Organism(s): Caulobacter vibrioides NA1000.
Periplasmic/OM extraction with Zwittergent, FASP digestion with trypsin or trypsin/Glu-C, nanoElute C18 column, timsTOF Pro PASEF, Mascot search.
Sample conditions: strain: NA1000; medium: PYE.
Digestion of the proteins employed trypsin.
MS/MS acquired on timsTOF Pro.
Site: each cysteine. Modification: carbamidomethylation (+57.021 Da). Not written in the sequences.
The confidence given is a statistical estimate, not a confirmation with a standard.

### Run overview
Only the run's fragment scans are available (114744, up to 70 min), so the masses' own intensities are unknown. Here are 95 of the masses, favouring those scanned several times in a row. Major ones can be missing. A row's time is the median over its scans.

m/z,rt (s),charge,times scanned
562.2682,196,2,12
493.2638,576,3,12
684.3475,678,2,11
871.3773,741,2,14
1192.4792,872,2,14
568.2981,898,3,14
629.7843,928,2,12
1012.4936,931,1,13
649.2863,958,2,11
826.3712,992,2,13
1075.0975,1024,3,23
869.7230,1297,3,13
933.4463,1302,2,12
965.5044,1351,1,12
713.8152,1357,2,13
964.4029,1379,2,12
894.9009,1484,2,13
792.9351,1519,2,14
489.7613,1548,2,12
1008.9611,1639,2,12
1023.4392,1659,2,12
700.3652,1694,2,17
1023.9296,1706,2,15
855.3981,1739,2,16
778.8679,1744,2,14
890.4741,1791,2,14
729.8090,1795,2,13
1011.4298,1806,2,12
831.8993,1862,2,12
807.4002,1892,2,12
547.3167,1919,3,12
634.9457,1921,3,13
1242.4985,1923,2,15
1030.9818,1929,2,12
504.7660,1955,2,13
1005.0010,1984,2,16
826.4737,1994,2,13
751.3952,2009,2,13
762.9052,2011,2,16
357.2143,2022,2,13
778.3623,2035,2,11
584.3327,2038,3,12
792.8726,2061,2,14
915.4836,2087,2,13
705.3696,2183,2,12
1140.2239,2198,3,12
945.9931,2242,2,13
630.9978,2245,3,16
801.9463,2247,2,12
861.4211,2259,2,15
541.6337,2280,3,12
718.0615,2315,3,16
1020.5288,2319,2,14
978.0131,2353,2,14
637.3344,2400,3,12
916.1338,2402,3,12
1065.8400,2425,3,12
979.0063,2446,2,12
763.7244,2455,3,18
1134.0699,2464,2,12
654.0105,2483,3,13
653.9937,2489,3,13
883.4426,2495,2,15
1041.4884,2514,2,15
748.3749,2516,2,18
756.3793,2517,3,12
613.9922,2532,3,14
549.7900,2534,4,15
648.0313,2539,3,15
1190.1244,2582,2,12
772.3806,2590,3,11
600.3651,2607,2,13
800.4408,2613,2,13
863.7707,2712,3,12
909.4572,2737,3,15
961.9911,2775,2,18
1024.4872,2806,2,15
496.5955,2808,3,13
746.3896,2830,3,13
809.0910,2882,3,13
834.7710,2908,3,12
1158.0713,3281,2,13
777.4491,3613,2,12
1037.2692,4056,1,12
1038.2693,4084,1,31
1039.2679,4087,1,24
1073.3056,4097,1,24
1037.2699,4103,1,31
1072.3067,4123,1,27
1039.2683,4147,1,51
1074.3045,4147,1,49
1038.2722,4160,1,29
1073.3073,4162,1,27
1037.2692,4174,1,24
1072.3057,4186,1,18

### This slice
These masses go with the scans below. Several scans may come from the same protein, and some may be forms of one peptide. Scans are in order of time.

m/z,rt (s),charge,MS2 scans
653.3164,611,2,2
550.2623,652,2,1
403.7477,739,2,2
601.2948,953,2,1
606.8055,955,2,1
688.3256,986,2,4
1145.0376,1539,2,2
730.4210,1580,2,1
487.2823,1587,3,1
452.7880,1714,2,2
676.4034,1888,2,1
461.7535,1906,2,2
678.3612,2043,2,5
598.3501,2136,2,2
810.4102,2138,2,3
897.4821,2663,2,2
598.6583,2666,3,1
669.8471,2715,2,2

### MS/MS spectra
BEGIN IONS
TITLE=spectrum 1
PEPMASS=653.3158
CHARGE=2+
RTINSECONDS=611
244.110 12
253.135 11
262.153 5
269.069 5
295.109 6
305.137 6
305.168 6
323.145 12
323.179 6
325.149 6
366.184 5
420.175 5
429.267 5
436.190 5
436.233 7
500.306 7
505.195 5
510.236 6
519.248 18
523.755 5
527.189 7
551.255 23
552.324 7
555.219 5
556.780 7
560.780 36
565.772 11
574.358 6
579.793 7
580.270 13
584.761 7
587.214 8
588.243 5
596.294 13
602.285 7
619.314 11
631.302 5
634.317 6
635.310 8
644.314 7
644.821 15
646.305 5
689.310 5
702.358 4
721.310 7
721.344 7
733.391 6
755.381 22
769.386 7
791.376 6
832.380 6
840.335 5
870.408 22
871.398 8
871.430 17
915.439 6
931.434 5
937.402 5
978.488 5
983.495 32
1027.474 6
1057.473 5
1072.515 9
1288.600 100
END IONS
Best candidate: NAHLDHVGAESR
ID confidence: 0.99
Protein: Exonuclease-endonuclease-phosphatase (EEP1) protein (CCNA_00905, A0A0H3C6L5)
Fragment assignments: 560.780 y10^2, 983.495 y9, 551.255 b5, 755.381 y7, 870.408 y8, 519.248 y5, 596.294 y11^2, 323.145 b3, 436.233 b4, 644.314 precursor-H2O^2, 769.386 b7-H2O, 915.439 b9, 305.137 b3-H2O, 1027.474 b10-NH3, 262.153 y2

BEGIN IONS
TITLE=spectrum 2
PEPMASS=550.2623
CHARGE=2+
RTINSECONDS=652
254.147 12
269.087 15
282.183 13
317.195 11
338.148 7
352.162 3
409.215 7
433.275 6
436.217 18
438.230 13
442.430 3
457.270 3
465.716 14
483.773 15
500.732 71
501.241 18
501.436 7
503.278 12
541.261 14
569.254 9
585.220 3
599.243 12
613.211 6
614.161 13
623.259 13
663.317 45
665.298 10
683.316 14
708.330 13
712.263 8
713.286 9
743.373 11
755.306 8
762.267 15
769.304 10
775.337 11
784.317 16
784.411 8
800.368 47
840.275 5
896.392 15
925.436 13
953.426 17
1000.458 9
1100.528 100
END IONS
Best candidate: VAEHCDALGK
ID confidence: 0.99
Protein: 23S rRNA Gm2251 methyltransferase (CCNA_01297, A0A0H3C674)
Fragment assignments: 500.732 y9^2, 800.368 y7, 663.317 y6, 953.426 b9, 896.392 b8, 541.261 precursor-H2O^2, 503.278 y5, 1000.458 y9, 712.263 b6, 338.148 int. AEH

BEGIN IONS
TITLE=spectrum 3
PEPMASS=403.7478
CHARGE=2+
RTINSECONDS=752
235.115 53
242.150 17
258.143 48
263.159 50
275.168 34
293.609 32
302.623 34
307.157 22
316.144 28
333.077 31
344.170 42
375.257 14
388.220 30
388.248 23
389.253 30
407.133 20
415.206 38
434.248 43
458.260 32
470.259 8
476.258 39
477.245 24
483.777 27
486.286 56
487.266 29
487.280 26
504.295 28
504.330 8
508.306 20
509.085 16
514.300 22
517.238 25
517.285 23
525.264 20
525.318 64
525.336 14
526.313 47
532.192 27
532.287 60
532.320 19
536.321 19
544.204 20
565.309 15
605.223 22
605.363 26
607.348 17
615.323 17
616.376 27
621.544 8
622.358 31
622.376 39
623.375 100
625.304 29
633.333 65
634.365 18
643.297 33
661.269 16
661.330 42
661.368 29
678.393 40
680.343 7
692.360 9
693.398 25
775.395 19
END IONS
Best candidate: LAPHLQK
ID confidence: 0.95
Protein: 23S rRNA Gm2251 methyltransferase (CCNA_01297, A0A0H3C674)
Fragment assignments: 525.318 y4, 263.159 y4^2, 258.143 y2-NH3, 622.376 y5, 275.168 y2, 693.398 y6, 388.248 y3, 514.300 b5-H2O, 532.320 b5

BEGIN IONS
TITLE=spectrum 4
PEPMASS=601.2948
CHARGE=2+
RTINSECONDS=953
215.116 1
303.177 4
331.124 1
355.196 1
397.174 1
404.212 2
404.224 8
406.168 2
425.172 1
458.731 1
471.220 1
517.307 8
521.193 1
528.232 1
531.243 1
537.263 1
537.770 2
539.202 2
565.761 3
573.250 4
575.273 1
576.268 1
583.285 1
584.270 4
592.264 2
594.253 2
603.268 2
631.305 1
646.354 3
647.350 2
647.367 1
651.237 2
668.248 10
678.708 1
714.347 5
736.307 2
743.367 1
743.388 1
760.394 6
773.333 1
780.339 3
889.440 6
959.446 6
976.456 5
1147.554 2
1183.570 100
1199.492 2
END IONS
Best candidate: QPSENELTGAR
ID confidence: 0.99
Protein: NAD(P)H dehydrogenase (quinone) (CCNA_00833, B8H1H5)
Fragment assignments: 668.248 b6-NH3, 404.224 y4, 517.307 y5, 959.446 y9-NH3, 760.394 y7, 889.440 y8, 976.456 y9, 303.177 y3, 646.354 y6, 539.202 b5-NH3, 331.124 int. SEN, 537.263 y10^2, 425.172 b4-NH3, 743.367 y7-NH3

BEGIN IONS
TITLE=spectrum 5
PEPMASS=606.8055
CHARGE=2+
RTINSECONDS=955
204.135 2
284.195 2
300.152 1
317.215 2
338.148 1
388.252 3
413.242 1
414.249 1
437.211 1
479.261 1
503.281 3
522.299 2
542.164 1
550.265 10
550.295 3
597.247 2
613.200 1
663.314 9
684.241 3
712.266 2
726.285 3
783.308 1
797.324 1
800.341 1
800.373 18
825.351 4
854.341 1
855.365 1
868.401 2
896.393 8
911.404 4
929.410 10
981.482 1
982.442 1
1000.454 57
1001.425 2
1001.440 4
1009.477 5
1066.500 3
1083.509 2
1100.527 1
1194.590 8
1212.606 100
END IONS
Compared with scan 2, this peptide measures about 113.09 Da heavier. Shared peaks include scan 2's y5, y6, y7 and y9. Moved by the same mass: scan 2's b6 to 825.351 (b7 here), b8 to 1009.477 (b9 here), b9 to 1066.500 (b10 here).
Best candidate: LVAEHCDALGK
ID confidence: 0.99
Protein: 23S rRNA Gm2251 methyltransferase (CCNA_01297, A0A0H3C674)
Fragment assignments: 1212.606 precursor, 1000.454 y9, 800.373 y7, 550.265 y10^2, 929.410 y8, 663.314 y6, 896.393 b8, 1009.477 b9, 911.404 y8-H2O, 825.351 b7, 503.281 y5, 1066.500 b10, 550.295 b5, 388.252 y4, 284.195 b3, 868.401 a8, 317.215 y3, 204.135 y2, 982.442 y9-H2O, 981.482 a9, 542.164 int. EHCD, 338.148 int. AEH, 413.242 b4

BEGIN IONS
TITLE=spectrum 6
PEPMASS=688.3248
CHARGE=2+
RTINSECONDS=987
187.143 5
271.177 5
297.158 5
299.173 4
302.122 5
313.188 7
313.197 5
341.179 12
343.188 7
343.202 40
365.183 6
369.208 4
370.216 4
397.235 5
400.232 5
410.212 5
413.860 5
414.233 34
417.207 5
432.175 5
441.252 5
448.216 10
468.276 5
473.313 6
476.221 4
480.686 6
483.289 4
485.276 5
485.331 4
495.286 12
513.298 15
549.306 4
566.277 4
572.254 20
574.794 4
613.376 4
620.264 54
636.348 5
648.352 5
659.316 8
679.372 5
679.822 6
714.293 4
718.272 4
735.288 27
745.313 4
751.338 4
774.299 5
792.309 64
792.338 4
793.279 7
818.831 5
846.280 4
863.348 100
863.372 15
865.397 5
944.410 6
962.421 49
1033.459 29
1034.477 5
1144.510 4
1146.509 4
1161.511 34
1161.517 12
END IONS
Best candidate: QLTAM(ox)DIDEPAR
ID confidence: 0.70
Runners-up: another sequence or form (confidence 0.30)
Protein: a variant or close relative of Maleylpyruvate isomerase (CCNA_03683, A0A0H3CFM6), if the peptide is right
Fragment assignments: 962.421 y8, 343.202 b3, 414.233 b4, 1033.459 b9, 944.410 y8-H2O, 679.822 precursor-NH3^2

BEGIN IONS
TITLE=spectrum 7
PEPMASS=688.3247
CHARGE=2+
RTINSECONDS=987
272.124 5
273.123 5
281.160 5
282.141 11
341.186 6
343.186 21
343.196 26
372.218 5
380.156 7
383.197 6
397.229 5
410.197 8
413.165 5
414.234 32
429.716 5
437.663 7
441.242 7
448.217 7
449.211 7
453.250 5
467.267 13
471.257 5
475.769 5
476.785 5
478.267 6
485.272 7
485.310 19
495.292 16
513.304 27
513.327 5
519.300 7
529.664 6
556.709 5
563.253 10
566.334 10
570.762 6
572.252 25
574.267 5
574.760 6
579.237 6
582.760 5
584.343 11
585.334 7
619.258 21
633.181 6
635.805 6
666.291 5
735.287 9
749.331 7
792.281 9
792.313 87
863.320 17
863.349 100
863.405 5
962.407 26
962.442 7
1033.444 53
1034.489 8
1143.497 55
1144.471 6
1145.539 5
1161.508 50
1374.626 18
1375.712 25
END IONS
Best candidate: QLTAM(ox)DIDEPAR
ID confidence: 0.70
Runners-up: another sequence or form (confidence 0.30)
Protein: a variant or close relative of Maleylpyruvate isomerase (CCNA_03683, A0A0H3CFM6), if the peptide is right
Fragment assignments: 1033.444 b9, 414.234 b4, 343.196 b3, 962.442 y8

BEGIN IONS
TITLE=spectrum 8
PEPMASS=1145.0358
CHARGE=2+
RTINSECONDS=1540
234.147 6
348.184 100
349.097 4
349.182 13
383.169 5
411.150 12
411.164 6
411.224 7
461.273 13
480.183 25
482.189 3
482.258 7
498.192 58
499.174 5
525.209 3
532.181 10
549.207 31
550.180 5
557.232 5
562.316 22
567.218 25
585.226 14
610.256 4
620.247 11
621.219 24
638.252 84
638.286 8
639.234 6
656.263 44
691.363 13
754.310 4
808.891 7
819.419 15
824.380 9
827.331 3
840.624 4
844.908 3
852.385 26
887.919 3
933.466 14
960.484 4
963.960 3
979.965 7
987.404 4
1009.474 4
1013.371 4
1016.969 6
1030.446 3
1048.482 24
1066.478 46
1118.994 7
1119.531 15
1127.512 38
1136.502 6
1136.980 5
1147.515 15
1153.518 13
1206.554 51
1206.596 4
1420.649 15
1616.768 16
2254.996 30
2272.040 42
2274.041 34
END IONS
Best candidate: no reliable match

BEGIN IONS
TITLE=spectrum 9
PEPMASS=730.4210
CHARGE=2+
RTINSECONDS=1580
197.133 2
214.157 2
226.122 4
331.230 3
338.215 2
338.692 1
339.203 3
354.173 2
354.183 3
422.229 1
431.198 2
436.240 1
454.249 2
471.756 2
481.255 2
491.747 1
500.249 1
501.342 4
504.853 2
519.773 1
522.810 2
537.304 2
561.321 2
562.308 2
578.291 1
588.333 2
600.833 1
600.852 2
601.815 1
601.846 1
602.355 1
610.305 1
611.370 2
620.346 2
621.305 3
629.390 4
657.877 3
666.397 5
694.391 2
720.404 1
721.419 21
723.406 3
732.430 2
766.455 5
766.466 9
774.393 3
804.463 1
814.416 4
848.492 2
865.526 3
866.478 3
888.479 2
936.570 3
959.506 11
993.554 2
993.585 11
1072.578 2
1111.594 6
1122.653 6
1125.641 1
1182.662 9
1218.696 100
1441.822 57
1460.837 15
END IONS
Best candidate: QLPQGAVHQGLALK
ID confidence: 0.99
Protein: 23S rRNA Gm2251 methyltransferase (CCNA_01297, A0A0H3C674)
Fragment assignments: 1218.696 y12, 721.419 precursor-H2O^2, 993.585 y10, 959.506 b9, 1111.594 b11-H2O, 766.455 y7, 666.397 y13^2, 629.390 y6, 501.342 y5, 814.416 b8-NH3, 331.230 y3, 339.203 b3, 865.526 y8, 936.570 y9, 657.877 y13-NH3^2, 214.157 a2, 848.492 y8-NH3, 694.391 b7, 561.321 y11^2, 500.249 b10-NH3^2, 600.833 b12^2, 578.291 b6-NH3

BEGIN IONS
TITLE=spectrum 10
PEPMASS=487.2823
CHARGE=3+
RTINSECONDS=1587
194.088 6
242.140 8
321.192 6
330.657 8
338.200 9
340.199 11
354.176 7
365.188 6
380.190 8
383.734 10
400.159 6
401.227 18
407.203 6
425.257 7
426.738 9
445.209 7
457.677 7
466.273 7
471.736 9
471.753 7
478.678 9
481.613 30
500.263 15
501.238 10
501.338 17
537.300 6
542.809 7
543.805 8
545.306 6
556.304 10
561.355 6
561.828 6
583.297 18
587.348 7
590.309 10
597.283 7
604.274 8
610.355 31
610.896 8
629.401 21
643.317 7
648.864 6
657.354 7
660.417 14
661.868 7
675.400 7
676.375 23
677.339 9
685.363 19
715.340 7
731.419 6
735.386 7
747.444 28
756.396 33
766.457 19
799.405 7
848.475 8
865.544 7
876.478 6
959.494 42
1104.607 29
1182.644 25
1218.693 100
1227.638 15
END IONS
Same neutral mass as scan 9, at another charge and at about the same time. Recurring here: scan 9's b9, y5, y6, y7 and y12.
Best candidate: QLPQGAVHQGLALK
ID confidence: 0.90
Protein: 23S rRNA Gm2251 methyltransferase (CCNA_01297, A0A0H3C674)
Fragment assignments: 1218.693 y12, 959.494 b9, 481.613 precursor-NH3^3, 1104.607 y11-NH3, 1182.644 b12-H2O, 676.375 b7-H2O, 629.401 y6, 766.457 y7, 501.338 y5, 500.263 b10-NH3^2, 383.734 y7^2, 556.304 b11-H2O^2, 471.736 b9-NH3^2, 354.176 int. PQGA, 648.864 b13-NH3^2, 321.192 b3-H2O

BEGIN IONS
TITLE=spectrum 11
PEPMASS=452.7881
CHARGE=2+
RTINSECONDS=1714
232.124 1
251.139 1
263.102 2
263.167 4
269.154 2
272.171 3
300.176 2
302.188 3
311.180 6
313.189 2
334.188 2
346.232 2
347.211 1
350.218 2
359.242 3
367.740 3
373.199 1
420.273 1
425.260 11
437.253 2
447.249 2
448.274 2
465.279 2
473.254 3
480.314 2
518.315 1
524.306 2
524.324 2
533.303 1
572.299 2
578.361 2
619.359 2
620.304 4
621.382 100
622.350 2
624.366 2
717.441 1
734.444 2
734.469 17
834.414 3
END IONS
Best candidate: AVLPVHLR
ID confidence: 0.99
Protein: WecE-family cell wall biogenesis enzyme (CCNA_00234, A0A0H3C5G4)
Fragment assignments: 621.382 y5, 734.469 y6, 425.260 y3, 367.740 y6^2, 334.188 int. PVH, 350.218 int. VHL, 480.314 b5, 524.324 y4, 717.441 y6-NH3

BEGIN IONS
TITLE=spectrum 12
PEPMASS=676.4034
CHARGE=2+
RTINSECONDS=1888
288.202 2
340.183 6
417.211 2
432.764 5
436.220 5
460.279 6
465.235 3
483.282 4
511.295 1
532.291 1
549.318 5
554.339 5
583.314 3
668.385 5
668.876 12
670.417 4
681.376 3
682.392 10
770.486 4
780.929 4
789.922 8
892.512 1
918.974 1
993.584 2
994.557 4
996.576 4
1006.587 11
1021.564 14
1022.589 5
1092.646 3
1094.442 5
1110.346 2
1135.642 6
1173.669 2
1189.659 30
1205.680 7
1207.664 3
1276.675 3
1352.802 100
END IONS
Best candidate: RVPETVPLEIAK
ID confidence: 0.90
Protein: NAD(P)H dehydrogenase (quinone) (CCNA_00833, B8H1H5)
Fragment assignments: 1021.564 b9, 682.392 b6, 1205.680 b11, 460.279 y4, 670.417 y6, 583.314 b5, 892.512 b8, 511.295 b9^2

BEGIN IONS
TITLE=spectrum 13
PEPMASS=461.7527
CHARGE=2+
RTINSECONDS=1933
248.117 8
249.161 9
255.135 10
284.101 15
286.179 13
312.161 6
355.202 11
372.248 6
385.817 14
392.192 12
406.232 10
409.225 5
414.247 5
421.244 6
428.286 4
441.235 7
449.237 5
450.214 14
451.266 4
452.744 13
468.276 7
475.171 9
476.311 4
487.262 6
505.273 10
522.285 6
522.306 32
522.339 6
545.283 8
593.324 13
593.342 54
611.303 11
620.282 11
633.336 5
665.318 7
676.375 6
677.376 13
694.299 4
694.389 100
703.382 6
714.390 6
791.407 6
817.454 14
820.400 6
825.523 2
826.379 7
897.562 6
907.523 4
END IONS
Best candidate: DLTALYAR
ID confidence: 0.98
Protein: WecE-family cell wall biogenesis enzyme (CCNA_00234, A0A0H3C5G4)
Fragment assignments: 694.389 y6, 593.342 y5, 522.306 y4, 452.744 precursor-H2O^2, 392.192 y3-NH3, 505.273 y4-NH3, 676.375 y6-H2O, 312.161 b3-H2O, 409.225 y3, 449.237 int. TALY

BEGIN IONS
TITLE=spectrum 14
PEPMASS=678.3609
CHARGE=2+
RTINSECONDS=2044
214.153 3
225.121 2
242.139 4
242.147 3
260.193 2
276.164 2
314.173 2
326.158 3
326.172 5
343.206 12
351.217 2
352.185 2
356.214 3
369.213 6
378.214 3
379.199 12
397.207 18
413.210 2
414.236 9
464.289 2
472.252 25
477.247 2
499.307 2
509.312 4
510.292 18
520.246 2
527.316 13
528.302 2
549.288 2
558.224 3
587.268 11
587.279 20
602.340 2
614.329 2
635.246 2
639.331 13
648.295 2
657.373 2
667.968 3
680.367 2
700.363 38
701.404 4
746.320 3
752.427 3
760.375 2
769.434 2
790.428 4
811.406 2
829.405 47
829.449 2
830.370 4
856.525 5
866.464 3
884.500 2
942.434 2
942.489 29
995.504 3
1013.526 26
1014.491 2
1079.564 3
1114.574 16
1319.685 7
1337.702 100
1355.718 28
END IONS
Best candidate: QLTALEIDEPAR
ID confidence: 0.99
Protein: Maleylpyruvate isomerase (CCNA_03683, A0A0H3CFM6)
Fragment assignments: 829.405 y7, 700.363 y6, 942.489 y8, 1355.718 precursor, 1013.526 b9, 472.252 y4, 587.279 y5, 397.207 b4-NH3, 510.292 b5-NH3, 1114.574 y10, 527.316 b5, 639.331 b6-NH3, 343.206 y3, 414.236 b4, 326.172 b3-NH3, 509.312 b5-H2O, 214.153 a2, 995.504 b9-H2O, 866.464 b8-H2O, 242.147 b2, 752.427 b7-NH3, 314.173 int. ALE, 549.288 y10-NH3^2, 769.434 b7, 225.121 b2-NH3, 811.406 y7-H2O, 614.329 y11^2

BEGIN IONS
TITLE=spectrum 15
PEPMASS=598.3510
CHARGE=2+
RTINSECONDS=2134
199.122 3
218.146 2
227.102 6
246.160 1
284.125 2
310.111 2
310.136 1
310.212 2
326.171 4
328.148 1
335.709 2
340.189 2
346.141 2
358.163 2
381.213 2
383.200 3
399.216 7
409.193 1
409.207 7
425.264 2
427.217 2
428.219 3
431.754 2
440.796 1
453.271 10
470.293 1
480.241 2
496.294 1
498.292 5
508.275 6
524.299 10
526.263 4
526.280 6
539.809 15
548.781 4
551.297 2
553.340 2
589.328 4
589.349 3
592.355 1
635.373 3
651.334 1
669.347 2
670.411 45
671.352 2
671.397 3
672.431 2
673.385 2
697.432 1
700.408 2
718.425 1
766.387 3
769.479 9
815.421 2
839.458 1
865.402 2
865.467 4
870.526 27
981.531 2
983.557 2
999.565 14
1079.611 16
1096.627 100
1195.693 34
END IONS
Relative to scan 12, the neutral mass is about 156.10 Da lighter. Shared peaks include that scan's y6. Shifted by that mass: that scan's b5 to 427.217 (b4 here), b6 to 526.280 (b5 here), b9 to 865.467 (b8 here).
Best candidate: VPETVPLEIAK
ID confidence: 0.99
Protein: NAD(P)H dehydrogenase (quinone) (CCNA_00833, B8H1H5)
Fragment assignments: 1096.627 y10, 670.411 y6, 1195.693 precursor, 870.526 y8, 1079.611 y10-NH3, 539.809 y10-H2O^2, 999.565 y9, 453.271 int. PLEI, 769.479 y7, 409.207 b4-H2O, 508.275 b5-H2O, 526.280 b5, 227.102 int. PE, 498.292 a5, 865.467 b8, 326.171 b3, 589.349 precursor-H2O^2, 335.709 y6^2, 427.217 b4, 218.146 y2, 310.212 int. VPL, 328.148 int. PET, 310.136 int. PET-H2O

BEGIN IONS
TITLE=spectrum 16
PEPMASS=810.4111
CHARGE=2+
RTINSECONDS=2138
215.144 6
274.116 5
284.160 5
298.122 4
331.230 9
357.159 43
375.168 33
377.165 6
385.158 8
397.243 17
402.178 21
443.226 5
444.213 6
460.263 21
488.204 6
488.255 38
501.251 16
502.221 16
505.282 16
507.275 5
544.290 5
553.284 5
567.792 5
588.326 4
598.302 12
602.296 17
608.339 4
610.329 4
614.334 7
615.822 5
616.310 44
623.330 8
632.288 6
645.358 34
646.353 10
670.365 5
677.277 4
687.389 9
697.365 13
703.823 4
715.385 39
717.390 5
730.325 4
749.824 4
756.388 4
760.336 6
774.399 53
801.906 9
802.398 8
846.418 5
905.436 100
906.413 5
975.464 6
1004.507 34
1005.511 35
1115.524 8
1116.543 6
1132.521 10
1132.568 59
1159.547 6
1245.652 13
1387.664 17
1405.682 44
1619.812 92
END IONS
Best candidate: LTCLQVMEGQEIAK
ID confidence: 0.99
Protein: 23S rRNA Gm2251 methyltransferase (CCNA_01297, A0A0H3C674)
Fragment assignments: 905.436 y8, 1619.812 precursor, 1132.568 y10, 774.399 y7, 616.310 b5, 1405.682 y12, 357.159 b3-H2O, 715.385 b6, 488.255 b4, 1005.511 y9 iso1, 1004.507 y9, 645.358 y6, 375.168 b3, 402.178 int. CLQ, 1387.664 y12-H2O, 501.251 int. CLQV, 1245.652 y11, 697.365 b6-H2O, 598.302 b5-H2O, 331.230 y3, 801.906 precursor-NH3^2, 687.389 a6, 623.330 y11^2, 1115.524 y10-NH3, 614.334 y11-H2O^2, 444.213 y8-H2O^2, 975.464 b8, 846.418 b7, 756.388 y7-H2O, 588.326 y5

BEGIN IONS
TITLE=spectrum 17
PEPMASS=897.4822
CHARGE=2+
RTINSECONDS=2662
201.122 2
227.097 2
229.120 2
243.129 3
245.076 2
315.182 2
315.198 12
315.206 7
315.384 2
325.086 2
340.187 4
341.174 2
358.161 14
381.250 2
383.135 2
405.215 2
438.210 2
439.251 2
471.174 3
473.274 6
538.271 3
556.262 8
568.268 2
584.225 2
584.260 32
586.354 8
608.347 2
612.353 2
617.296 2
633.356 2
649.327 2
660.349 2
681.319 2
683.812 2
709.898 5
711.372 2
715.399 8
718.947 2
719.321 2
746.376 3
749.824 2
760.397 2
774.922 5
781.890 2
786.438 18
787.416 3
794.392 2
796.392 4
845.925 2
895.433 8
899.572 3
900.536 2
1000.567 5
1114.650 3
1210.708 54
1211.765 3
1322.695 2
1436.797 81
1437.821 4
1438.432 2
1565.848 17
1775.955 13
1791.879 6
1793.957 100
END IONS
Best candidate: IDEPEPLTIAELGTPAK
ID confidence: 0.99
Protein: 23S rRNA Gm2251 methyltransferase (CCNA_01297, A0A0H3C674)
Fragment assignments: 1793.957 precursor, 1436.797 y14, 1210.708 y12, 584.260 b5, 786.438 y8, 1565.848 y15, 358.161 b3, 715.399 y7, 556.262 a5, 895.433 b8, 586.354 y6, 315.206 y3, 473.274 y5, 1000.567 y10, 774.922 y15-NH3^2, 709.898 y14-H2O^2, 340.187 int. EPL, 471.174 int. DEPE, 681.319 b6, 201.122 a2, 794.392 b7, 229.120 b2, 245.076 int. DE

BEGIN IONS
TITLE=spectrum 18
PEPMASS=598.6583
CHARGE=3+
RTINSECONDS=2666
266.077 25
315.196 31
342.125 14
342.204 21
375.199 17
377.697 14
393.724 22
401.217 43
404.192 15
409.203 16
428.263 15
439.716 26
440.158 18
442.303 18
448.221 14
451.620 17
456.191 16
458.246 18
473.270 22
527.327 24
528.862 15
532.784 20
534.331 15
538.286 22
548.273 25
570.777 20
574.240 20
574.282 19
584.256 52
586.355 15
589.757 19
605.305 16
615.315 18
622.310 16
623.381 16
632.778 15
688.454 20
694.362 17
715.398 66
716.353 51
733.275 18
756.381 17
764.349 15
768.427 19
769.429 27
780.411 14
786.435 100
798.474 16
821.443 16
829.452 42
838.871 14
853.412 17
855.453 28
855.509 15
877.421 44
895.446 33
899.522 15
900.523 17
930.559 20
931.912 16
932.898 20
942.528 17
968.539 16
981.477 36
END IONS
Same neutral mass as scan 17, at another charge and at about the same time. Recurring here: that scan's b5, b8, y5, y6, y7 and y8.
Best candidate: IDEPEPLTIAELGTPAK
ID confidence: 0.90
Protein: 23S rRNA Gm2251 methyltransferase (CCNA_01297, A0A0H3C674)
Fragment assignments: 786.435 y8, 715.398 y7, 584.256 b5, 877.421 b8-H2O, 895.446 b8, 538.286 int. PEPLT, 473.270 y5, 393.724 y8^2, 768.427 y8-H2O, 586.355 y6, 899.522 y9

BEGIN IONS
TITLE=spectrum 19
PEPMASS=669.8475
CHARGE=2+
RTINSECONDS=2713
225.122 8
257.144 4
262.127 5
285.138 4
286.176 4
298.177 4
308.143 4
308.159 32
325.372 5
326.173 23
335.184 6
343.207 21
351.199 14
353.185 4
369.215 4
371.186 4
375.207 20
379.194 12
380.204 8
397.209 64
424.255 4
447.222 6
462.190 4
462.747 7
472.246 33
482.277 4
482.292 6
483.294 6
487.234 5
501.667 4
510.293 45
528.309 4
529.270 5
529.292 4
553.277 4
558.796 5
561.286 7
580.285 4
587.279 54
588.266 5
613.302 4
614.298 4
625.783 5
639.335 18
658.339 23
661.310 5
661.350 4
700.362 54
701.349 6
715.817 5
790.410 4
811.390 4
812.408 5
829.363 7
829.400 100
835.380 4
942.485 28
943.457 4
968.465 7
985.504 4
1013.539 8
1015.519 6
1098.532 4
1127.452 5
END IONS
Relative to scan 14, the neutral mass is about 17.03 Da lighter. Recurring here: that scan's y3, y4, y5, y6, y7 and y8. Shifted by that mass: scan 14's b2 to 225.122, b4 to 397.209, b5 to 510.293.
Best candidate: (pyro)-QLTALEIDEPAR
ID confidence: 0.99
Protein: Maleylpyruvate isomerase (CCNA_03683, A0A0H3CFM6)
Fragment assignments: 829.400 y7, 397.209 b4, 587.279 y5, 700.362 y6, 510.293 b5, 472.246 y4, 308.159 b3-H2O, 942.485 y8, 326.173 b3, 343.207 y3, 639.335 b6, 379.194 b4-H2O, 1013.539 y9, 225.122 b2, 462.747 y8-H2O^2, 298.177 a3, 369.215 a4, 811.390 y7-H2O, 286.176 int. LTA
Probably co-isolated: LEQFYPWPMK (2+), giving 375.207 y3, 561.286 y4, 658.339 y5, 968.465 y7

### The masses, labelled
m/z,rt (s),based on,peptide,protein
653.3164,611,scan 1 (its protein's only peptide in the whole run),NAHLDHVGAESR,Exonuclease-endonuclease-phosphatase (EEP1) protein (A0A0H3C6L5) (rests on one peptide)
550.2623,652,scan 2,VAEHCDALGK,23S rRNA Gm2251 methyltransferase (A0A0H3C674)
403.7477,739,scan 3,LAPHLQK,23S rRNA Gm2251 methyltransferase (A0A0H3C674)
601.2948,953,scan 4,QPSENELTGAR,CCNA_00833
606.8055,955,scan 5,LVAEHCDALGK,23S rRNA Gm2251 methyltransferase (A0A0H3C674)
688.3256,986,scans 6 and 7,QLTAM(ox)DIDEPAR (uncertain),"a variant or close relative of Maleylpyruvate isomerase (A0A0H3CFM6), if the peptide is right"
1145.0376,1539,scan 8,not assigned,-
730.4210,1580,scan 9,QLPQGAVHQGLALK,23S rRNA Gm2251 methyltransferase (A0A0H3C674)
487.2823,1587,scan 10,QLPQGAVHQGLALK,23S rRNA Gm2251 methyltransferase (A0A0H3C674)
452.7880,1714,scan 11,AVLPVHLR,WecE-family cell wall biogenesis enzyme (A0A0H3C5G4)
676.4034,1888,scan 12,RVPETVPLEIAK,CCNA_00833
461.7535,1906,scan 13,DLTALYAR,WecE-family cell wall biogenesis enzyme (A0A0H3C5G4)
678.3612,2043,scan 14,QLTALEIDEPAR,Maleylpyruvate isomerase (A0A0H3CFM6)
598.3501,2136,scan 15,VPETVPLEIAK,CCNA_00833
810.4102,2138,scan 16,LTCLQVMEGQEIAK,23S rRNA Gm2251 methyltransferase (A0A0H3C674)
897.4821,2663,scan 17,IDEPEPLTIAELGTPAK,23S rRNA Gm2251 methyltransferase (A0A0H3C674)
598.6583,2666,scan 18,IDEPEPLTIAELGTPAK,23S rRNA Gm2251 methyltransferase (A0A0H3C674)
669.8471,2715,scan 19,(pyro)-QLTALEIDEPAR,Maleylpyruvate isomerase (A0A0H3CFM6)

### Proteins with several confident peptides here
- Scans 2, 3, 5, 9, 10, 16, 17 and 18: 6 peptides of 23S rRNA Gm2251 methyltransferase (CCNA_01297, A0A0H3C674). These scans cover residues 72-123 and 234-244 of its 278 residues.
- Scans 4, 12 and 15: 3 peptides of NAD(P)H dehydrogenase (quinone) (CCNA_00833, B8H1H5). These scans cover residues 37-48 and 174-184 of its 199 residues.
- Scans 11 and 13: 2 peptides of WecE-family cell wall biogenesis enzyme (CCNA_00234, A0A0H3C5G4). These scans cover residues 129-136 and 269-276 of its 386 residues.